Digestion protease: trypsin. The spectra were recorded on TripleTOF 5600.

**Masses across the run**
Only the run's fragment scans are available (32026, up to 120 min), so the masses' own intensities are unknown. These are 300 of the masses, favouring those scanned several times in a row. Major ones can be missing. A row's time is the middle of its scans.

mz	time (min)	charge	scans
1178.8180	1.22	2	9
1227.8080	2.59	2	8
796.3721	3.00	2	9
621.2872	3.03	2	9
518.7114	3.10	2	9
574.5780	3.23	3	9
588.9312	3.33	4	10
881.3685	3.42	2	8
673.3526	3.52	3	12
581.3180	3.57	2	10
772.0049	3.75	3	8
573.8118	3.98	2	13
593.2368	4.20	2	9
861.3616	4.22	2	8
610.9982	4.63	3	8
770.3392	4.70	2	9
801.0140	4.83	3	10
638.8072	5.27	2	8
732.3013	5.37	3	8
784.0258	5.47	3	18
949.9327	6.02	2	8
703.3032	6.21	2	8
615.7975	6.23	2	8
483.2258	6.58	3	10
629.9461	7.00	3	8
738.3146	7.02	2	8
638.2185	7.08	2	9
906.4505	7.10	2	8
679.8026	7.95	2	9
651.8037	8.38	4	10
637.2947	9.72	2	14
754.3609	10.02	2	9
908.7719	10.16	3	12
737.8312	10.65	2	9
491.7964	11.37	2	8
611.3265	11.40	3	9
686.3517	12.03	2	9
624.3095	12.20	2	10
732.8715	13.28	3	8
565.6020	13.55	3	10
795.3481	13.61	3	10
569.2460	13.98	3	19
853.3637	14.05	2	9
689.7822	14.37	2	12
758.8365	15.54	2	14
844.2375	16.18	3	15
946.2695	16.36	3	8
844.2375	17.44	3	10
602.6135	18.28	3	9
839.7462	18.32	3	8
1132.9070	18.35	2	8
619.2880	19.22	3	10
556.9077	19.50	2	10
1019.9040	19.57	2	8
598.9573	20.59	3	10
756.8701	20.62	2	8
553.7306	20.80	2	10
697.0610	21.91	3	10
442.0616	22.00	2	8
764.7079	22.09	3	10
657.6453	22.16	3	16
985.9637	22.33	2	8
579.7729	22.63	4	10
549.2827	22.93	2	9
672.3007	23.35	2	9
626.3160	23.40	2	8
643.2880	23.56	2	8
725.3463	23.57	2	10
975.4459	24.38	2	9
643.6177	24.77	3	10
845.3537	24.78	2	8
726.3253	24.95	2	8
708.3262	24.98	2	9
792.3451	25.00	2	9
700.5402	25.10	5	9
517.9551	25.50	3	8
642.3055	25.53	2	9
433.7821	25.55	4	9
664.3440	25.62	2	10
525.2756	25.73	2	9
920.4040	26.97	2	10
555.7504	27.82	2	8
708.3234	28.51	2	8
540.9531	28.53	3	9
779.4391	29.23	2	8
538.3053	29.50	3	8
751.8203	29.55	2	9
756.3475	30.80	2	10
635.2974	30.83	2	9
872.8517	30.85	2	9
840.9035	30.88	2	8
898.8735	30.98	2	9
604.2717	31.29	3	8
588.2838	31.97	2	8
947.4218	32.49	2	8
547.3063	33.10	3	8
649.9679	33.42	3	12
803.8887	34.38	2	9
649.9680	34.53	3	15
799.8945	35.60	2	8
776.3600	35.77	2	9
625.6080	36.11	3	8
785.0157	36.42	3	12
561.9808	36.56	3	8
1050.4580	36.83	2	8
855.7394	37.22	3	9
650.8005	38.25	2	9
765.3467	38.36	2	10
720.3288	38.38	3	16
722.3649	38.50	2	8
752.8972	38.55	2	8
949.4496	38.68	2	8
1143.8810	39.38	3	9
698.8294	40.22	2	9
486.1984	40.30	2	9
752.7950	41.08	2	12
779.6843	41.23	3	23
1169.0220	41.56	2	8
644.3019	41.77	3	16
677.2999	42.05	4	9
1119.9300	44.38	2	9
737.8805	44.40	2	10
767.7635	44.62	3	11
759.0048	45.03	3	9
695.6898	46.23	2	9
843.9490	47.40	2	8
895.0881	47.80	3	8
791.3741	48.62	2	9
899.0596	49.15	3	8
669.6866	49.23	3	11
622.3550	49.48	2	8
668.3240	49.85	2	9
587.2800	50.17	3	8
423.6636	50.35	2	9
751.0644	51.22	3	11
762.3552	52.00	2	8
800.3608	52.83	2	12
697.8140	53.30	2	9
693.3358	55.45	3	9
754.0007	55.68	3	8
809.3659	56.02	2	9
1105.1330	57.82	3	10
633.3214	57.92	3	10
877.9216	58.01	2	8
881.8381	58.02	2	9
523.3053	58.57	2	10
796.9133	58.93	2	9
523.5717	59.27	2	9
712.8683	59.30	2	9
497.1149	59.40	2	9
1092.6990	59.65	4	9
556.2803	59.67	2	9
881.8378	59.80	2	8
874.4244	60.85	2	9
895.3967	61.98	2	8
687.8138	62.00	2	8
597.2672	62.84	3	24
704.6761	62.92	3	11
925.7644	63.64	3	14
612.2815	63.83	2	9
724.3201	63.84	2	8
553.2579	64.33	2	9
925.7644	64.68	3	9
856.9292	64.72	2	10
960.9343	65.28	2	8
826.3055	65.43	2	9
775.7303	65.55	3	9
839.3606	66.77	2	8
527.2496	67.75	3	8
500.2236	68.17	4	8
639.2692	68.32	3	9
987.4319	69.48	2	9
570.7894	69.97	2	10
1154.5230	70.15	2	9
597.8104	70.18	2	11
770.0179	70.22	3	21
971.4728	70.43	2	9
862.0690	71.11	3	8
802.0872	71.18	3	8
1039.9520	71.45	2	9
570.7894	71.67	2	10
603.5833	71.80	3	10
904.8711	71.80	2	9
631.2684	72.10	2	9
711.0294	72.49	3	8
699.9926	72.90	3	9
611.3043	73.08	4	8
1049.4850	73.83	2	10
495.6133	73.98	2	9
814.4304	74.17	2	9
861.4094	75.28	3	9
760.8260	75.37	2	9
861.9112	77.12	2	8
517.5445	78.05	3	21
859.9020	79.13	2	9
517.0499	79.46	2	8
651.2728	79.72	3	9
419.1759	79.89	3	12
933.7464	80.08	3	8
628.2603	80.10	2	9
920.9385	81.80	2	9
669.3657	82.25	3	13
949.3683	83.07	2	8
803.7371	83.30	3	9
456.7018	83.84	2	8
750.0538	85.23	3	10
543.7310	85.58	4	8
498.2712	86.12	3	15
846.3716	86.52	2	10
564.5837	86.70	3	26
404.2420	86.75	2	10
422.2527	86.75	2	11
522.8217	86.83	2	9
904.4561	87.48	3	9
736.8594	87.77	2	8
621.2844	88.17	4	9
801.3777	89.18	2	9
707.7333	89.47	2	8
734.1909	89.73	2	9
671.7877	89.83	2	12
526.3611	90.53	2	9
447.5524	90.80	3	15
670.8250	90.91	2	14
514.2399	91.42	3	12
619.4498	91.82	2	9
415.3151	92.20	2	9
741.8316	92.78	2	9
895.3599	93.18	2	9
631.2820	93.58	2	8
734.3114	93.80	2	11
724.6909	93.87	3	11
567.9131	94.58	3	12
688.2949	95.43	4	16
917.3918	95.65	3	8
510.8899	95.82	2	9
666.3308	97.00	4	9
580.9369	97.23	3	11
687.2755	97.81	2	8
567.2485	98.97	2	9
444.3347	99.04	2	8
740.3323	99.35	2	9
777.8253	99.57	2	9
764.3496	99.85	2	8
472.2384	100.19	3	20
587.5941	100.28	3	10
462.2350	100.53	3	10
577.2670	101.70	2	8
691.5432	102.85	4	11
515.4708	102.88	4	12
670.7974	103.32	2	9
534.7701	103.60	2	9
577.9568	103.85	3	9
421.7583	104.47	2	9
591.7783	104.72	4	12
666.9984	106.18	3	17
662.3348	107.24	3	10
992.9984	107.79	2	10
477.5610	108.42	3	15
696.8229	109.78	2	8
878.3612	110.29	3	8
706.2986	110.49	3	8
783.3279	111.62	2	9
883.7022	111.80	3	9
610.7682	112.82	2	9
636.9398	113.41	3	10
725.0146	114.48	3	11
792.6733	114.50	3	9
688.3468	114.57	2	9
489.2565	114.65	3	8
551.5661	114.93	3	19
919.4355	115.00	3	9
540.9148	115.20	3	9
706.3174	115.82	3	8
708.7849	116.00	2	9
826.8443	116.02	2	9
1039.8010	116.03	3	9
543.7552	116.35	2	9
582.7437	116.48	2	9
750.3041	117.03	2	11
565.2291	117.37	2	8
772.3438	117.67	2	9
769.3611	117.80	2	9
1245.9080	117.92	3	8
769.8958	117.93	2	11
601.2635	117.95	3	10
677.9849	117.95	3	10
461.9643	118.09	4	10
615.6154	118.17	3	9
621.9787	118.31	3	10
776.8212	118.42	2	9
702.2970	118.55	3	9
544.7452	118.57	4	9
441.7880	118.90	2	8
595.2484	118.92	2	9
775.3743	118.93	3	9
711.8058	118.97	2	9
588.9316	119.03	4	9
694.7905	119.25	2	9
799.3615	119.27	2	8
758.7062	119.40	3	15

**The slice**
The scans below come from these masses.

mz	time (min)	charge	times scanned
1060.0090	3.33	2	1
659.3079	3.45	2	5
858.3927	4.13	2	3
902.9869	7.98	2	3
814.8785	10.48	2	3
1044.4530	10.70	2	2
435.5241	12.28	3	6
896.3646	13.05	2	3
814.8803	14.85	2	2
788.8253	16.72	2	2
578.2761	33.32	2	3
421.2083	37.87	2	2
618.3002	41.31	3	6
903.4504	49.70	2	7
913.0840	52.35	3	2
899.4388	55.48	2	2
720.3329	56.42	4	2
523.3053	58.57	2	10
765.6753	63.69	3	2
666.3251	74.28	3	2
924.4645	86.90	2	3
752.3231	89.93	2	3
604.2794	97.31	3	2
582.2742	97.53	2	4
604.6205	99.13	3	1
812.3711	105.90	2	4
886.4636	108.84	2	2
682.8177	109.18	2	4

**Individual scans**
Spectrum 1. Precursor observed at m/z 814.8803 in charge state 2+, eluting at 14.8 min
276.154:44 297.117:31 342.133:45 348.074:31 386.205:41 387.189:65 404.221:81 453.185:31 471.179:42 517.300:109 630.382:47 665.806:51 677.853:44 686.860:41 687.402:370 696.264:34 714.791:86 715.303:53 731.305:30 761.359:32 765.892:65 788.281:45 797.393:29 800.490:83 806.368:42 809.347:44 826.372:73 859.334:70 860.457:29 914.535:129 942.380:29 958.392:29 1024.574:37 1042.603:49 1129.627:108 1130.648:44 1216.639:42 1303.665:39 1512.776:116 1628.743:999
Match: GTSS(ph)SSQNIGLLQEK
Assignment confidence: 50%
Other candidates: GTS(ph)SSSQNIGLLQEK (40%); GTSSS(ph)SQNIGLLQEK (5%)
These differ only in where the modification sits.
Interpreted peaks for the leading candidate: 276.154 is y2, 386.205 is y3-H2O, 387.189 is y3-NH3, 404.221 is y3, 517.300 is y4, 630.382 is y5, 686.860 is y13-H3PO4(2+), 687.402 is y6, 731.305 is b8-H3PO4, 765.892 is precursor-H3PO4(2+), 800.490 is y7, 806.368 is precursor-NH3(2+), 914.535 is y8, 1024.574 is y9-H2O, 1042.603 is y9, 1129.627 is y10, 1216.639 is y11

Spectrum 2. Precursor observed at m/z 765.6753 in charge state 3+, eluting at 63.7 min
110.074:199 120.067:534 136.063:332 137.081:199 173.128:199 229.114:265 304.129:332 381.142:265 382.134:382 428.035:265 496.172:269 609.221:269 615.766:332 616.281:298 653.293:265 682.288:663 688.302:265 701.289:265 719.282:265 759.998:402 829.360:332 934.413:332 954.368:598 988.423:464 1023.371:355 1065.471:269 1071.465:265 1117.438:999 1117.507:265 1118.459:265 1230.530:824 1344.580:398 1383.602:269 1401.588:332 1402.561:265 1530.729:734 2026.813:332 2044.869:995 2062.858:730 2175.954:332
Match: TEDINHEDYLNGPNESFSIT
Assignment confidence: 85%
Interpreted peaks: 110.074 is imm(H), 120.067 is y1, 382.134 is int HED, 615.766 is b10(2+), 701.289 is b12(2+), 759.998 is precursor-NH3(3+), 934.413 is y9-NH3, 954.368 is b8, 988.423 is b17(2+), 1065.471 is y10, 1117.438 is b9, 1230.530 is b10, 1344.580 is b11, 1383.602 is b12-H2O, 1401.588 is b12, 2044.869 is b18-H2O, 2062.858 is b18, 2175.954 is b19

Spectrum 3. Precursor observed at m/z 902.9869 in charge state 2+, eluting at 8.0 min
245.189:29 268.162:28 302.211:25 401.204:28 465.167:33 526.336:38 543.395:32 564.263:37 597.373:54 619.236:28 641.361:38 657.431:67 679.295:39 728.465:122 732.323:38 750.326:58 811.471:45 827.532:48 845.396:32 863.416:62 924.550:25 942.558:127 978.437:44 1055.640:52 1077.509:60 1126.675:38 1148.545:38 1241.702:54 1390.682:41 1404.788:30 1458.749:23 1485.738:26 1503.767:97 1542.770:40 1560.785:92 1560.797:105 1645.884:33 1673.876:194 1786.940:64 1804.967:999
Match: LTADYDALDVANKIGII
Assignment confidence: 99%
Interpreted peaks: 245.189 is y2, 268.162 is b3-H2O, 302.211 is y3, 401.204 is b4, 543.395 is y5, 564.263 is b5, 657.431 is y6, 679.295 is b6, 728.465 is y7, 732.323 is b7-H2O, 750.326 is b7, 827.532 is y8, 845.396 is b8-H2O, 863.416 is b8, 924.550 is y9-H2O, 942.558 is y9, 978.437 is b9, 1055.640 is y10, 1077.509 is b10, 1126.675 is y11, 1148.545 is b11, 1241.702 is y12, 1390.682 is b13, 1404.788 is y13, 1485.738 is b14-H2O, 1503.767 is b14, 1542.770 is b15-H2O, 1560.785 is b15, 1645.884 is a16, 1673.876 is b16, 1804.967 is precursor

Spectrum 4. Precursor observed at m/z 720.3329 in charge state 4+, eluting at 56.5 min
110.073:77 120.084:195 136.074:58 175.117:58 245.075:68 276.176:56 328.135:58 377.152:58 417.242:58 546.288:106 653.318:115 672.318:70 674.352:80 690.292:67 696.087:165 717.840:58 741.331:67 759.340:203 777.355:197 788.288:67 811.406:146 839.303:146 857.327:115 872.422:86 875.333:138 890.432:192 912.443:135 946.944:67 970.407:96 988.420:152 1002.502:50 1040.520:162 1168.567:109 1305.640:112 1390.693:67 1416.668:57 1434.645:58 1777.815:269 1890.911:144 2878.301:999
Match: KFSGGS(ph)GSSILDEVEHQQTHQELER
Assignment confidence: 45%
Other candidates: KFS(ph)GGSGSSILDEVEHQQTHQELER (40%); KFSGGSGS(ph)SILDEVEHQQTHQELER (10%)
These differ only in where the modification sits.
Interpreted peaks for the leading candidate: 110.073 is imm(H), 175.117 is y1, 245.075 is int DE, 276.176 is b2, 417.242 is y3, 546.288 is y4, 653.318 is y10(2+), 674.352 is y5, 717.840 is y11(2+), 777.355 is b9-H3PO4, 788.288 is b8, 811.406 is y6, 857.327 is b9-H2O, 875.333 is b9, 890.432 is b10-H3PO4, 912.443 is y7, 970.407 is b10-H2O, 988.420 is b10, 1002.502 is y16(2+), 1040.520 is y8, 1168.567 is y9, 1305.640 is y10, 1416.668 is y11-H2O, 1434.645 is y11, 1777.815 is y14, 1890.911 is y15, 2878.301 is precursor

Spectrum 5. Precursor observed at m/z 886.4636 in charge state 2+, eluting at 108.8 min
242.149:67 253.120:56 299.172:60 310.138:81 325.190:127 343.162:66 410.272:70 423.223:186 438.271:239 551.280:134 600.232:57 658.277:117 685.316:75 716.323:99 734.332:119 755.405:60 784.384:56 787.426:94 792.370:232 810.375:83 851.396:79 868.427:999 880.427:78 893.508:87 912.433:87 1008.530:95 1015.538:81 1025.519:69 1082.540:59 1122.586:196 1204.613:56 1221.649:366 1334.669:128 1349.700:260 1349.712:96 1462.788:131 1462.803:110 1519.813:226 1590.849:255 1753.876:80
Match: LPNLPGTSIDNVQLGAY
Assignment confidence: 99%
Interpreted peaks: 242.149 is int QL, 253.120 is y2, 299.172 is int QLG, 310.138 is y3, 325.190 is b3, 343.162 is int IDN, 423.223 is y4, 438.271 is b4, 551.280 is y5, 893.508 is b9, 1008.530 is b10, 1122.586 is b11, 1204.613 is b12-NH3, 1221.649 is b12, 1334.669 is y13, 1349.712 is b13, 1462.788 is b14, 1519.813 is b15, 1590.849 is b16

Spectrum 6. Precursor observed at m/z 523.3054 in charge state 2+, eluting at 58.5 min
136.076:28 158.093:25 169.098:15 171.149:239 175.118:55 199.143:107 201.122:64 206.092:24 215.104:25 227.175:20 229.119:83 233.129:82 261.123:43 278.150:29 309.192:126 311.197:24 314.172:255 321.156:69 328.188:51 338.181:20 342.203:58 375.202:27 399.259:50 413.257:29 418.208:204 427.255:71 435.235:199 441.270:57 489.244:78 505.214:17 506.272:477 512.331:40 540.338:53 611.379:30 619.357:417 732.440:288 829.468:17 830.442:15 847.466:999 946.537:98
Match: VVDLLAPYR
Assignment confidence: 99%
Interpreted peaks: 136.076 is imm(Y), 158.093 is y1-NH3, 169.098 is int AP, 171.149 is a2, 175.118 is y1, 199.143 is b2, 201.122 is int DL-CO, 215.104 is int VD, 227.175 is int LL, 229.119 is int DL, 233.129 is int PY-CO, 261.123 is int PY, 314.172 is b3, 321.156 is y2-NH3, 328.188 is int VDL, 338.181 is y2, 342.203 is int DLL, 399.259 is a4, 418.208 is y3-NH3, 427.255 is b4, 435.235 is y3, 441.270 is int VDLL, 489.244 is y4-NH3, 506.272 is y4, 540.338 is b5, 611.379 is b6, 619.357 is y5, 732.440 is y6, 830.442 is y7-NH3, 847.466 is y7, 946.537 is y8

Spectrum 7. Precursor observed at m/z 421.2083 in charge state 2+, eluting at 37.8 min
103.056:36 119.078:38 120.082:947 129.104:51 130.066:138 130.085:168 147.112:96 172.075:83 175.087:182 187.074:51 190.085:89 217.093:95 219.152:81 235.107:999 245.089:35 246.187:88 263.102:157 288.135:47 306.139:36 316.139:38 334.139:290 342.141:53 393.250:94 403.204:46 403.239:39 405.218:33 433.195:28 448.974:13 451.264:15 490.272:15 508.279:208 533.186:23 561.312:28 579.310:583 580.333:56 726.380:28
Match: DFADFVK
Assignment confidence: 98%
Interpreted peaks: 120.082 is imm(F), 130.085 is y1-NH3, 147.112 is y1, 235.107 is a2, 245.089 is b2-H2O, 263.102 is b2, 334.139 is b3, 393.250 is y3, 508.279 is y4, 579.310 is y5, 726.380 is y6

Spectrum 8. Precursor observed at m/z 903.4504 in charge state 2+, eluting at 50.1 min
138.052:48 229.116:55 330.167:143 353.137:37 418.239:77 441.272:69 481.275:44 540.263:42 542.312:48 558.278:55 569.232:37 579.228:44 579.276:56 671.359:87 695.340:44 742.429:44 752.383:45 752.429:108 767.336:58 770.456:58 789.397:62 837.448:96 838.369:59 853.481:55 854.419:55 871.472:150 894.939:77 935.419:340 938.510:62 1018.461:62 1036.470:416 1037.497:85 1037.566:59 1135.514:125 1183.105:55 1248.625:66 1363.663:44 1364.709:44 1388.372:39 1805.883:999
Match: VETLDLVTPASTPAS(ph)PK
Assignment confidence: 90%
Other candidates: VETLDLVTPAST(ph)PASPK (5%)
These differ only in where the modification sits.
Interpreted peaks for the leading candidate: 229.116 is b2, 330.167 is b3, 441.272 is int LDLV, 481.275 is y5-H3PO4, 540.263 is b5-H2O, 558.278 is b5, 671.359 is b6, 752.429 is b7-H2O, 767.336 is y7, 789.397 is y15(2+), 837.448 is y9-H3PO4, 838.369 is y8, 853.481 is b8-H2O, 871.472 is b8, 894.939 is precursor-NH3(2+), 935.419 is y9, 938.510 is y10-H3PO4, 1018.461 is y10-H2O, 1036.470 is y10, 1037.566 is y11-H3PO4, 1248.625 is y12, 1363.663 is y13, 1805.883 is precursor

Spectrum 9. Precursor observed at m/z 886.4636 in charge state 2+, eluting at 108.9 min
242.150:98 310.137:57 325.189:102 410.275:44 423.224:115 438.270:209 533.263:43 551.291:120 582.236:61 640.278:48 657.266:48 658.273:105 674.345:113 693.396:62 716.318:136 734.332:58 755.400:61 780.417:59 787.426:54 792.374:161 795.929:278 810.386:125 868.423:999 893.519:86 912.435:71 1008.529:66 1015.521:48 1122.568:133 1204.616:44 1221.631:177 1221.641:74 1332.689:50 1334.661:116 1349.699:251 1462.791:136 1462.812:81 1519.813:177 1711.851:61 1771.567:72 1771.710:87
The same precursor as scan 5 and at about the same time. The peaks in common include scan 5's b12, b13, b14, b15, y3, y4, y5 and y13.
Match: LPNLPGTSIDNVQLGAY
Assignment confidence: 99%
Interpreted peaks: 242.150 is int LGA, 310.137 is y3, 325.189 is b3, 410.275 is a4, 423.224 is y4, 438.270 is b4, 551.291 is y5, 693.396 is b7, 780.417 is b8, 893.519 is b9, 1008.529 is b10, 1122.568 is b11, 1204.616 is b12-NH3, 1221.641 is b12, 1332.689 is b13-NH3, 1334.661 is y13, 1349.699 is b13, 1462.791 is b14, 1519.813 is b15

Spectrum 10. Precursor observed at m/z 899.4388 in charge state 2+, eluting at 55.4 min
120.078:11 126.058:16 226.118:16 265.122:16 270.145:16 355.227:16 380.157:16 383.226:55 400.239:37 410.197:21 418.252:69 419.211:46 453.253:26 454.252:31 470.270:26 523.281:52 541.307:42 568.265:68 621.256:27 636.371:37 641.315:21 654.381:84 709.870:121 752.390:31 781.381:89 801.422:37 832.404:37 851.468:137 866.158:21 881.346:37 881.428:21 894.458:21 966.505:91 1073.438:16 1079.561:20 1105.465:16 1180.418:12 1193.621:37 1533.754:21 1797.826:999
Match: TYDPQNIDPLTTYTR
Assignment confidence: 99%
Interpreted peaks: 265.122 is b2, 641.315 is y5, 709.870 is y12(2+), 851.468 is y7, 966.505 is y8, 1079.561 is y9, 1193.621 is y10, 1533.754 is y13

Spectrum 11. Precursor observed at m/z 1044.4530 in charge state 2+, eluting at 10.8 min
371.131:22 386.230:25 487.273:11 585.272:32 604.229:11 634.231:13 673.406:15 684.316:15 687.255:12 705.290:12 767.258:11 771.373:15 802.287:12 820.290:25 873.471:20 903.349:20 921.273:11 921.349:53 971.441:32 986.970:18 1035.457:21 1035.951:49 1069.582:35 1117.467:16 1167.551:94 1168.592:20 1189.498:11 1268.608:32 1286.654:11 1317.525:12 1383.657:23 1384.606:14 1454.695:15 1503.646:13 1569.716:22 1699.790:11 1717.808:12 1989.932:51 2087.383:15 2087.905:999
Match: TSENSDADTPVAESVTLS(ph)GK
Assignment confidence: 85%
Other candidates: TSENSDADTPVAESVT(ph)LSGK (5%)
These differ only in where the modification sits.
Interpreted peaks for the leading candidate: 371.131 is y3, 585.272 is y5, 634.231 is b6, 687.255 is b7-H2O, 771.373 is y7, 802.287 is b8-H2O, 820.290 is b8, 873.471 is y9-H3PO4, 903.349 is b9-H2O, 921.349 is b9, 971.441 is y9, 1035.457 is precursor-H2O(2+), 1035.951 is precursor-NH3(2+), 1069.582 is y11-H3PO4, 1117.467 is b11, 1167.551 is y11, 1268.608 is y12, 1317.525 is b13, 1383.657 is y13, 1454.695 is y14, 1503.646 is b15, 1569.716 is y15, 1699.790 is b17-H2O, 1717.808 is b17, 2087.905 is precursor

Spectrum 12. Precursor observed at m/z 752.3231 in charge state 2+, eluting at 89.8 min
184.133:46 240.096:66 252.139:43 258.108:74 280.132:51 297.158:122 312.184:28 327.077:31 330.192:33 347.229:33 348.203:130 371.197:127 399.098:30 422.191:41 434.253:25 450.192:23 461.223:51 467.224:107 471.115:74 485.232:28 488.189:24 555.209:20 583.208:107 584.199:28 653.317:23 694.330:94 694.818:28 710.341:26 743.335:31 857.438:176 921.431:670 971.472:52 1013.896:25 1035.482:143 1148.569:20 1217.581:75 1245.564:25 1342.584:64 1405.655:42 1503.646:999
Match: TSS(ph)LNPNM(ox)ESSLK
Assignment confidence: 65%
Other candidates: T(ph)SSLNPNM(ox)ESSLK (15%); TS(ph)SLNPNM(ox)ESSLK (15%)
These differ only in where the modification sits.
Interpreted peaks for the leading candidate: 258.108 is b3-H3PO4, 347.229 is y3, 371.197 is b4-H3PO4, 434.253 is y4, 461.223 is y8(2+), 485.232 is b5-H3PO4, 583.208 is b5, 710.341 is y6, 857.438 is y8-CH4SO, 921.431 is y8, 1035.482 is y9, 1148.569 is y10, 1217.581 is y11-H3PO4, 1503.646 is precursor

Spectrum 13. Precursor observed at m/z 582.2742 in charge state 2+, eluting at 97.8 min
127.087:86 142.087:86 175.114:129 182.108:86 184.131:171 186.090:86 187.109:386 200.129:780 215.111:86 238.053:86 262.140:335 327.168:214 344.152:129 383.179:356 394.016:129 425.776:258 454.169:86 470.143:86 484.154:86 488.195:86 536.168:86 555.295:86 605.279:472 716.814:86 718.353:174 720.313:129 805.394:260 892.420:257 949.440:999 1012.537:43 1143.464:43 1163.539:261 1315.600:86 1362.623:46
Match: DVGSSLVEDDK
Assignment confidence: 99%
Interpreted peaks: 187.109 is a2, 262.140 is y2, 488.195 is y4-H2O, 605.279 is y5, 718.353 is y6, 805.394 is y7, 892.420 is y8, 949.440 is y9, 1163.539 is precursor

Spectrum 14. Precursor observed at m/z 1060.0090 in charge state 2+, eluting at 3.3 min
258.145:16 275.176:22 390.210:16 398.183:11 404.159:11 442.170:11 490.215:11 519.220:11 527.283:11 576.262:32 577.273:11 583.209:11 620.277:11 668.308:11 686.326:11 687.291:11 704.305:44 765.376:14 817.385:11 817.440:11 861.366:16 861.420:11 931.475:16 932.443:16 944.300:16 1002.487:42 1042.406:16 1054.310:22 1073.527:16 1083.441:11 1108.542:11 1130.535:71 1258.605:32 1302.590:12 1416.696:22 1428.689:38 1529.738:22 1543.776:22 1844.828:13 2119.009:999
Match: AGISNM(ox)TGLQGAANIQGEDQK
Assignment confidence: 90%
Interpreted peaks: 258.145 is y2-NH3, 275.176 is y2, 576.262 is y5, 687.291 is y6-NH3, 765.376 is y15(2+), 861.420 is b9, 1002.487 is y9, 1073.527 is y10, 1130.535 is y11, 1258.605 is y12, 1302.590 is b14, 1428.689 is y14, 1529.738 is y15, 1543.776 is b16, 1844.828 is b19, 2119.009 is precursor

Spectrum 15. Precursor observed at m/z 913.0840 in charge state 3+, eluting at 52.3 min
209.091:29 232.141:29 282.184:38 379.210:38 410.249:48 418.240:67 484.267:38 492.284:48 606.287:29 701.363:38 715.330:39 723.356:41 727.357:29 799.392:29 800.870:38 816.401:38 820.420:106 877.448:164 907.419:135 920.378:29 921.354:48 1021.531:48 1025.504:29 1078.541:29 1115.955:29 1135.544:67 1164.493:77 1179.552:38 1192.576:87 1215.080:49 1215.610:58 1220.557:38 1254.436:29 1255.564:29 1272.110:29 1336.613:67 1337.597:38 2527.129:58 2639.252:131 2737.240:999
Match: PLAQYSRPSS(ph)FSGSGGGGSGPSGSLFGR
Assignment confidence: 25%
Other candidates: PLAQYSRPS(ph)SFSGSGGGGSGPSGSLFGR (20%); PLAQYS(ph)RPSSFSGSGGGGSGPSGSLFGR (20%); PLAQYSRPSSFS(ph)GSGGGGSGPSGSLFGR (20%)
These differ only in where the modification sits.
Interpreted peaks for the leading candidate: 232.141 is y2, 282.184 is b3, 379.210 is y3, 492.284 is y4, 820.420 is y8, 877.448 is y9, 907.419 is precursor-NH3(3+), 1078.541 is y12, 1135.544 is y13, 1164.493 is y24(2+), 1179.552 is y25-H3PO4(2+), 1192.576 is y14, 1215.080 is y26-H3PO4(2+), 1255.564 is y26-NH3(2+), 1336.613 is y16, 2527.129 is y26, 2737.240 is precursor

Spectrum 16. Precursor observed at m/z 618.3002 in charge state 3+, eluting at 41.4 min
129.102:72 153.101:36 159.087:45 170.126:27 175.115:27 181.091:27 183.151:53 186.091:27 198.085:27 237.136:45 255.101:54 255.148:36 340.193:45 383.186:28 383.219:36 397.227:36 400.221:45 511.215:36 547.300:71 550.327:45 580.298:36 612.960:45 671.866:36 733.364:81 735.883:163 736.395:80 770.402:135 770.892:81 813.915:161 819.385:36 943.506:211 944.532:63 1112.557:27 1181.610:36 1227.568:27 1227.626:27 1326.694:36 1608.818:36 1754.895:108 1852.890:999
Match: KSS(ph)GAGADRPLWFPGAR
Assignment confidence: 98%
Interpreted peaks: 175.115 is y1, 547.300 is y5, 671.866 is y12(2+), 733.364 is y6, 735.883 is y14(2+), 770.402 is y15-H3PO4(2+), 813.915 is y16-H3PO4(2+), 819.385 is y15(2+), 943.506 is y8, 1852.890 is precursor

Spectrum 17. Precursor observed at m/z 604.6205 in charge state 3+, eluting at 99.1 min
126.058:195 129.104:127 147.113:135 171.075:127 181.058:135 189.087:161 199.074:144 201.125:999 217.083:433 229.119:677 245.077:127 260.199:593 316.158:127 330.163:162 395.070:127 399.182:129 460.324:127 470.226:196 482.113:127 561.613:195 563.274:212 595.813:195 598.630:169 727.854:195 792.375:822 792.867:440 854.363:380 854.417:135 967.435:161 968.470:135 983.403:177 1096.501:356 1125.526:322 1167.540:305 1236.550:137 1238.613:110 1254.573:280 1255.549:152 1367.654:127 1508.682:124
Match: VESELSAIC(gsh)DSILK
Assignment confidence: 85%
Interpreted peaks: 147.113 is y1, 189.087 is int ES-CO, 199.074 is int ES-H2O, 201.125 is a2, 217.083 is int ES, 229.119 is b2, 260.199 is y2, 792.375 is y12(2+), 1096.501 is y7, 1167.540 is y8, 1236.550 is y9-H2O, 1254.573 is y9, 1367.654 is y10

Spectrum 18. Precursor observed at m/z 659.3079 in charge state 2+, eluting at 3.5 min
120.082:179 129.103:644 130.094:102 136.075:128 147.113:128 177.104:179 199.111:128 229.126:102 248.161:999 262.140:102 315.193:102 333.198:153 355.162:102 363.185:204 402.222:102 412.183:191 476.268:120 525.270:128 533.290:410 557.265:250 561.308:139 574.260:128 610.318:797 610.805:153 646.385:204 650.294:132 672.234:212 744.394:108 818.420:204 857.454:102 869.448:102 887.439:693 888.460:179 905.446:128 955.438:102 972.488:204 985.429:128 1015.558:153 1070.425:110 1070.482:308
Match: GFKS(ph)GDLGIDTK
Assignment confidence: 99%
Interpreted peaks: 120.082 is imm(F), 129.103 is y1-H2O, 147.113 is y1, 177.104 is a2, 248.161 is y2, 333.198 is b3, 363.185 is y3, 476.268 is y4, 533.290 is y5, 557.265 is y10(2+), 574.260 is b6-H3PO4, 610.318 is precursor-H3PO4(2+), 646.385 is y6, 650.294 is precursor-H2O(2+), 672.234 is b6, 818.420 is y8, 857.454 is b9-H3PO4, 887.439 is y9-H3PO4, 955.438 is b9, 972.488 is b10-H3PO4, 985.429 is y9, 1015.558 is y10-H3PO4

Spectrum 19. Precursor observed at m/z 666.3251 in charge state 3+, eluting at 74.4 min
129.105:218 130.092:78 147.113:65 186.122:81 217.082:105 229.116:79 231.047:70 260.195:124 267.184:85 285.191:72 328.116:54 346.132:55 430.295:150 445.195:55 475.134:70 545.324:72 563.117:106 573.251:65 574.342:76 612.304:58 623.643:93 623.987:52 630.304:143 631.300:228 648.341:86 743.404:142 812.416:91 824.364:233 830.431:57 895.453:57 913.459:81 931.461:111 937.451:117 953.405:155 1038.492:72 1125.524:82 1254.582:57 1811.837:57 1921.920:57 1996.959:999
Match: GKVESELSTIC(gsh)DGILK
Assignment confidence: 90%
Interpreted peaks: 147.113 is y1, 186.122 is b2, 260.195 is y2, 267.184 is b3-H2O, 285.191 is b3, 430.295 is y4, 545.324 is y5, 612.304 is b6-H2O, 630.304 is b6, 743.404 is b7, 812.416 is b8-H2O, 830.431 is b8, 913.459 is b9-H2O, 931.461 is b9, 953.405 is y6, 1254.582 is y9, 1811.837 is y14, 1921.920 is y15-H2O, 1996.959 is precursor

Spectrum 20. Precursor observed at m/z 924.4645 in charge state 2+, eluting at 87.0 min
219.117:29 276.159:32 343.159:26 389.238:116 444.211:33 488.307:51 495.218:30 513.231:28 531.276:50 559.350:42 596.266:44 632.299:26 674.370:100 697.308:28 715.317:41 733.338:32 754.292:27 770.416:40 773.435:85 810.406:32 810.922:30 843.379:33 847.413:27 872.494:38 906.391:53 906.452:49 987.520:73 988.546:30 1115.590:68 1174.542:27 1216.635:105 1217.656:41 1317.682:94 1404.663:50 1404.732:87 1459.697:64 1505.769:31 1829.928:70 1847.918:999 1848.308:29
Match: DLGGTSTTQDVVDAVIEK
Assignment confidence: 99%
Interpreted peaks: 276.159 is y2, 343.159 is b4, 389.238 is y3, 444.211 is b5, 488.307 is y4, 513.231 is b6-H2O, 559.350 is y5, 632.299 is b7, 674.370 is y6, 715.317 is b8-H2O, 733.338 is b8, 773.435 is y7, 810.406 is y16(2+), 843.379 is b9-H2O, 872.494 is y8, 987.520 is y9, 1115.590 is y10, 1174.542 is b12, 1216.635 is y11, 1317.682 is y12, 1404.732 is y13, 1459.697 is b15, 1505.769 is y14, 1847.918 is precursor

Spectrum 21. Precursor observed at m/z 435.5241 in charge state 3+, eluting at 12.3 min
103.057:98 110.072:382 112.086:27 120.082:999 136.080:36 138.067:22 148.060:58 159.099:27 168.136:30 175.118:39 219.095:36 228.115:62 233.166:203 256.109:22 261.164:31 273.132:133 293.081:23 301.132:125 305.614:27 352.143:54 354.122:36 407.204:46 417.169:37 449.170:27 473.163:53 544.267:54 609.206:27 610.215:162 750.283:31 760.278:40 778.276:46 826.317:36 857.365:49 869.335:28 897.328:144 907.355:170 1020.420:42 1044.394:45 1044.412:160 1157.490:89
Match: unidentified

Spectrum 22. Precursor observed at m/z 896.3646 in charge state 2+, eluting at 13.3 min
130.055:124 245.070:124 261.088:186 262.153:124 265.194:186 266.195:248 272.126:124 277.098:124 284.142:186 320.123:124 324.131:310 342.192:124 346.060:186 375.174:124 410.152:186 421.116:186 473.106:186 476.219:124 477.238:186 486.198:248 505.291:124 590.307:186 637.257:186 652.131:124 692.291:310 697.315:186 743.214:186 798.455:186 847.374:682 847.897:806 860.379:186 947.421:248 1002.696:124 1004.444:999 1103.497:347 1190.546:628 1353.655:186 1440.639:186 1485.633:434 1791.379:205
Match: S(ph)PSSYSVGSYGYSAGSR
Assignment confidence: 95%
Interpreted peaks: 262.153 is y2, 272.126 is int PSS, 421.116 is b4-H2O, 477.238 is y5, 697.315 is y7, 847.374 is precursor-H3PO4(2+), 860.379 is y8, 947.421 is y9, 1004.444 is y10, 1103.497 is y11, 1190.546 is y12, 1440.639 is y14

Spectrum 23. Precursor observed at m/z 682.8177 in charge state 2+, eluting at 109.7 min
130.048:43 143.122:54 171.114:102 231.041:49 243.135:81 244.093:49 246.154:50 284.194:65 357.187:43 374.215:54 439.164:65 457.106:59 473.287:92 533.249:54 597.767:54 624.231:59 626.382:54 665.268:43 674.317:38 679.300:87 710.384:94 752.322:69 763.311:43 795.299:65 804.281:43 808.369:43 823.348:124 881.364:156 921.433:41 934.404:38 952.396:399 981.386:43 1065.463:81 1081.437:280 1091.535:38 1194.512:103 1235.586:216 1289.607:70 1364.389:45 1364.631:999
Match: VALEAC(gsh)VQAR
Assignment confidence: 90%
Interpreted peaks: 171.114 is b2, 246.154 is y2, 284.194 is b3, 357.187 is y3-NH3, 374.215 is y3, 473.287 is y4, 597.767 is y8(2+), 674.317 is precursor-NH3(2+), 881.364 is y5, 952.396 is y6, 1081.437 is y7, 1194.512 is y8, 1364.631 is precursor

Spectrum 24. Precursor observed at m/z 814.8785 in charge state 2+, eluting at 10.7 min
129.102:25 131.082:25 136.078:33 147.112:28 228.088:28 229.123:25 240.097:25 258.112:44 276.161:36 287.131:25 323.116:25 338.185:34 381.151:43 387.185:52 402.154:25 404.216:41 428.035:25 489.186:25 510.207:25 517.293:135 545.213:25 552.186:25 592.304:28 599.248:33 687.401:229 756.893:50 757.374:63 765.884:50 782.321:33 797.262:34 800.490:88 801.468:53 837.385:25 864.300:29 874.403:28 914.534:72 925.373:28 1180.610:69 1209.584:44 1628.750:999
Match: GTSSSS(ph)QNIGLLQEK
Assignment confidence: 85%
Other candidates: GTSSS(ph)SQNIGLLQEK (10%)
These differ only in where the modification sits.
Interpreted peaks for the leading candidate: 129.102 is y1-H2O, 131.082 is a2, 147.112 is y1, 387.185 is y3-NH3, 402.154 is b5-H2O, 404.216 is y3, 489.186 is b6-H3PO4, 517.293 is y4, 687.401 is y6, 765.884 is precursor-H3PO4(2+), 800.490 is y7, 914.534 is y8, 1209.584 is y10, 1628.750 is precursor

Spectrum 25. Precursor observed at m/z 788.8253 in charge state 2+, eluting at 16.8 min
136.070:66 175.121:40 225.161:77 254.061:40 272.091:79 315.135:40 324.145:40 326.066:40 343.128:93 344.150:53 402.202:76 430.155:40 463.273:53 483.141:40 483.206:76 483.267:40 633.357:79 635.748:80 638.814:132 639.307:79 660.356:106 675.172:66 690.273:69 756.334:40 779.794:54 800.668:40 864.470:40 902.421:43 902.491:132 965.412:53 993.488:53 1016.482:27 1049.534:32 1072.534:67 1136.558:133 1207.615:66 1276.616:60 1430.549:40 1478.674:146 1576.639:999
Match: SDS(ph)ASM(ox)IEVDDAIK
Assignment confidence: 75%
Other candidates: S(ph)DSASM(ox)IEVDDAIK (20%)
These differ only in where the modification sits.
Interpreted peaks for the leading candidate: 272.091 is b3-H3PO4, 343.128 is b4-H3PO4, 344.150 is int EVD, 430.155 is b5-H3PO4, 638.814 is y12-H3PO4(2+), 660.356 is y6, 675.172 is b6, 690.273 is b7-H3PO4, 902.491 is y8, 1049.534 is y9, 1136.558 is y10, 1276.616 is y12-H3PO4, 1430.549 is b13

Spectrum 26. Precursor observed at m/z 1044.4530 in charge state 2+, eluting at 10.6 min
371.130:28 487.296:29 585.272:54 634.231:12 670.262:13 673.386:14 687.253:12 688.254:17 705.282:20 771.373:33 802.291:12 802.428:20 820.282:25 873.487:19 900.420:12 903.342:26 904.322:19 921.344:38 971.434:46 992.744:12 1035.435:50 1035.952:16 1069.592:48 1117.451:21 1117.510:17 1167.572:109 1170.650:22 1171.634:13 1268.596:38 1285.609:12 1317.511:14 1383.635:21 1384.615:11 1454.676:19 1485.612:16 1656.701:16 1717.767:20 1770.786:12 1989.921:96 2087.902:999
The same precursor as scan 11 and at about the same time. Shared peaks include that scan's y3, y5, y7, y9, y11, y12, y13 and y14.
Match: TSENSDADTPVAESVTLS(ph)GK
Assignment confidence: 95%
Interpreted peaks: 371.130 is y3, 487.296 is y5-H3PO4, 585.272 is y5, 634.231 is b6, 673.386 is y7-H3PO4, 687.253 is b7-H2O, 688.254 is b7-NH3, 705.282 is b7, 771.373 is y7, 802.291 is b8-H2O, 802.428 is y8-H3PO4, 820.282 is b8, 900.420 is y8, 903.342 is b9-H2O, 904.322 is b9-NH3, 921.344 is b9, 971.434 is y9, 1035.435 is precursor-H2O(2+), 1035.952 is precursor-NH3(2+), 1069.592 is y11-H3PO4, 1117.451 is b11, 1167.572 is y11, 1170.650 is y12-H3PO4, 1268.596 is y12, 1383.635 is y13, 1454.676 is y14, 1485.612 is b15-H2O, 1717.767 is b17, 1770.786 is y17, 2087.902 is precursor

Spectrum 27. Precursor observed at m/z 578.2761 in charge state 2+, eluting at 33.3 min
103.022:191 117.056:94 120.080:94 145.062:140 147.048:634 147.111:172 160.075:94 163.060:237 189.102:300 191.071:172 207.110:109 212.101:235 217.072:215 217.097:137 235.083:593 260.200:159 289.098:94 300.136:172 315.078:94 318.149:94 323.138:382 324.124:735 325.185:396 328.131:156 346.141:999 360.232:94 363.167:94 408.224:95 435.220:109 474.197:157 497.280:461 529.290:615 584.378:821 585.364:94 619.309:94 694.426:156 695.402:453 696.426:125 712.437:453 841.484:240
Match: S(ph)FEQPNLLK
Assignment confidence: 99%
Interpreted peaks: 120.080 is imm(F), 147.111 is y1, 217.097 is b2-H3PO4, 260.200 is y2, 315.078 is b2, 346.141 is b3-H3PO4, 474.197 is b4-H3PO4, 529.290 is precursor-H3PO4(2+), 584.378 is y5, 695.402 is y6-NH3, 712.437 is y6, 841.484 is y7

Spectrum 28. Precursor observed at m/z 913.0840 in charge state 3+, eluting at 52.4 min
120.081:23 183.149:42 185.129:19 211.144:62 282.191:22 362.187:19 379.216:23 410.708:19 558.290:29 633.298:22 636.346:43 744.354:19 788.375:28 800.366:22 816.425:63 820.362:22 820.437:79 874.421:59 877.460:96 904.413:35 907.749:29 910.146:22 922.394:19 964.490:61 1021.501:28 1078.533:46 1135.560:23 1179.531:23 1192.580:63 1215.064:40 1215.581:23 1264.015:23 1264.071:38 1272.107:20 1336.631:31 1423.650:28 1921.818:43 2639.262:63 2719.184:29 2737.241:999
Match: PLAQYSRPS(ph)SFSGSGGGGSGPSGSLFGR
Assignment confidence: 35%
Other candidates: PLAQYSRPSS(ph)FSGSGGGGSGPSGSLFGR (30%); PLAQYS(ph)RPSSFSGSGGGGSGPSGSLFGR (20%); PLAQYSRPSSFS(ph)GSGGGGSGPSGSLFGR (10%)
These differ only in where the modification sits.
Interpreted peaks for the leading candidate: 120.081 is imm(F), 183.149 is a2, 211.144 is b2, 362.187 is y7(2+), 379.216 is y3, 636.346 is y6, 816.425 is b7, 820.362 is y19-H2O(2+), 820.437 is y8, 877.460 is y9, 922.394 is b19-NH3(2+), 964.490 is y10, 1021.501 is y11, 1078.533 is y12, 1135.560 is y13, 1179.531 is y25-H3PO4(2+), 1192.580 is y14, 1215.064 is y26-H3PO4(2+), 1264.071 is y26(2+), 1336.631 is y16, 1423.650 is y17, 1921.818 is y21, 2737.241 is precursor

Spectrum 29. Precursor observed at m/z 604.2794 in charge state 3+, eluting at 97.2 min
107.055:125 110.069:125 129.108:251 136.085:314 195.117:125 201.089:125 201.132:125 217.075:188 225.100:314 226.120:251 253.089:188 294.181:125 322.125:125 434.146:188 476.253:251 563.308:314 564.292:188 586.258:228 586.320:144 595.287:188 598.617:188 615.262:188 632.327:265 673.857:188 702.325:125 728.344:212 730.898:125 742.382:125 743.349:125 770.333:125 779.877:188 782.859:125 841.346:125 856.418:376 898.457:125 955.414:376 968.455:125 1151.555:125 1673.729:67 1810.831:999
Match: DHPQHLQPQS(ph)PTAFK
Assignment confidence: 60%
Interpreted peaks: 110.069 is imm(H), 225.100 is a2, 253.089 is b2, 294.181 is y2, 563.308 is y5, 615.262 is b5, 728.344 is b6, 730.898 is y13-H3PO4(2+), 779.877 is y13(2+), 841.346 is y7-NH3, 856.418 is b7, 955.414 is y8, 1810.831 is precursor

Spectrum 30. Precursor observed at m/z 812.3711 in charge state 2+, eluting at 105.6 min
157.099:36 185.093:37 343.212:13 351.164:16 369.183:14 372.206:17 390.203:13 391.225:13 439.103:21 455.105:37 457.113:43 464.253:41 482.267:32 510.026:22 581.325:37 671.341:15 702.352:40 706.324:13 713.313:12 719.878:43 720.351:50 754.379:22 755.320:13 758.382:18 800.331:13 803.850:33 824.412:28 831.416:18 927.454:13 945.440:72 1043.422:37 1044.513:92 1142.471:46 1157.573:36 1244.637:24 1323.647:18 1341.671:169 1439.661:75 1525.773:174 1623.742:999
Match: SPPSIVNESSGQVS(ph)R
Assignment confidence: 90%
Other candidates: SPPSIVNESS(ph)GQVSR (5%)
These differ only in where the modification sits.
Interpreted peaks for the leading candidate: 157.099 is a2, 185.093 is b2, 343.212 is y3-H3PO4, 351.164 is b4-H2O, 369.183 is b4, 464.253 is b5-H2O, 482.267 is b5, 581.325 is b6, 671.341 is y13-H3PO4(2+), 702.352 is y7-H3PO4, 719.878 is y14-H3PO4(2+), 800.331 is y7, 803.850 is precursor-NH3(2+), 824.412 is b8, 945.440 is y9-H3PO4, 1043.422 is y9, 1044.513 is y10-H3PO4, 1142.471 is y10, 1157.573 is y11-H3PO4, 1244.637 is y12-H3PO4, 1341.671 is y13-H3PO4, 1439.661 is y13, 1623.742 is precursor

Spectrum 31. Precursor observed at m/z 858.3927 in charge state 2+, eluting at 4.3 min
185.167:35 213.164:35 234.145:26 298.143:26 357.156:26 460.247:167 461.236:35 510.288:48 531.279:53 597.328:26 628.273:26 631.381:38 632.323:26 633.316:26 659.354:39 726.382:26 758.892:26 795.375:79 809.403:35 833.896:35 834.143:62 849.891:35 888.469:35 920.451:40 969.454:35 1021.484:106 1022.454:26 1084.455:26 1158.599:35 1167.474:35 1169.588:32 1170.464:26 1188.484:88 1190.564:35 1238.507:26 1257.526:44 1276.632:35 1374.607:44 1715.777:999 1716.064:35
Match: VLESVS(ph)PEYTAPESK
Assignment confidence: 98%
Interpreted peaks: 185.167 is a2, 234.145 is y2, 298.143 is int APE, 460.247 is y4, 510.288 is b5-H2O, 531.279 is y5, 597.328 is b6-H3PO4, 632.323 is y6, 795.375 is y7, 809.403 is precursor-H3PO4(2+), 849.891 is precursor-NH3(2+), 1021.484 is y9, 1084.455 is b9, 1167.474 is b10-H2O, 1170.464 is y10-H2O, 1188.484 is y10, 1374.607 is y12, 1715.777 is precursor

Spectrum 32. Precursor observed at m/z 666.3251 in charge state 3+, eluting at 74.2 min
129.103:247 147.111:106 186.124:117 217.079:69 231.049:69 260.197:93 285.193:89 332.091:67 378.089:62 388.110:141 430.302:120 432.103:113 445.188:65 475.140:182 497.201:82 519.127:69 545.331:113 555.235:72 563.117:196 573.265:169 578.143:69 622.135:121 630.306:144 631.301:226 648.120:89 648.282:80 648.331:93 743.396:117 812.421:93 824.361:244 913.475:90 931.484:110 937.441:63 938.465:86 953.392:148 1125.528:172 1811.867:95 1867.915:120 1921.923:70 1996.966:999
The same precursor as scan 19 and at about the same time. Shared peaks include that scan's b6, b7, y1, y2, y4, y5, y6 and y14.
Match: GKVESELSTIC(gsh)DGILK
Assignment confidence: 75%
Interpreted peaks: 129.103 is y1-H2O, 147.111 is y1, 186.124 is b2, 260.197 is y2, 285.193 is b3, 430.302 is y4, 545.331 is y5, 630.306 is b6, 743.396 is b7, 812.421 is b8-H2O, 913.475 is b9-H2O, 931.484 is b9, 953.392 is y6, 1811.867 is y14, 1921.923 is y15-H2O, 1996.966 is precursor

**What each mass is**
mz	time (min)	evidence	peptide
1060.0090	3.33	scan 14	AGISNM(ox)TGLQGAANIQGEDQK
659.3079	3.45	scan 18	GFKS(ph)GDLGIDTK
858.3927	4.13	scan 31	VLESVS(ph)PEYTAPESK
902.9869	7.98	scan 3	LTADYDALDVANKIGII
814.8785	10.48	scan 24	GTSSSS(ph)QNIGLLQEK (site uncertain)
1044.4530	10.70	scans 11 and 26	TSENSDADTPVAESVTLS(ph)GK
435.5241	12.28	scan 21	unknown
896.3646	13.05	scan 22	S(ph)PSSYSVGSYGYSAGSR
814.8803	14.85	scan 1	GTSS(ph)SSQNIGLLQEK (site uncertain)
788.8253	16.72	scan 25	SDS(ph)ASM(ox)IEVDDAIK (site uncertain)
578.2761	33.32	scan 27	S(ph)FEQPNLLK
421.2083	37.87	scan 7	DFADFVK
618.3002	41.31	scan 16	KSS(ph)GAGADRPLWFPGAR
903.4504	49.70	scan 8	VETLDLVTPASTPAS(ph)PK (site uncertain)
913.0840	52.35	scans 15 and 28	PLAQYSRPS(ph)SFSGSGGGGSGPSGSLFGR (site uncertain)
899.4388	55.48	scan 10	TYDPQNIDPLTTYTR
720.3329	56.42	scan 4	KFSGGS(ph)GSSILDEVEHQQTHQELER (site uncertain)
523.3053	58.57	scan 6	VVDLLAPYR
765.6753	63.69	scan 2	TEDINHEDYLNGPNESFSIT
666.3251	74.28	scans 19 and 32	GKVESELSTIC(gsh)DGILK
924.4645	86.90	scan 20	DLGGTSTTQDVVDAVIEK
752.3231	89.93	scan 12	TSS(ph)LNPNM(ox)ESSLK (site uncertain)
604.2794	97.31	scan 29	DHPQHLQPQS(ph)PTAFK (uncertain)
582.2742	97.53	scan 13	DVGSSLVEDDK
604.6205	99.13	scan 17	VESELSAIC(gsh)DSILK
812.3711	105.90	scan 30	SPPSIVNESSGQVS(ph)R (site uncertain)
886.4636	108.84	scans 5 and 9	LPNLPGTSIDNVQLGAY
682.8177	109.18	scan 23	VALEAC(gsh)VQAR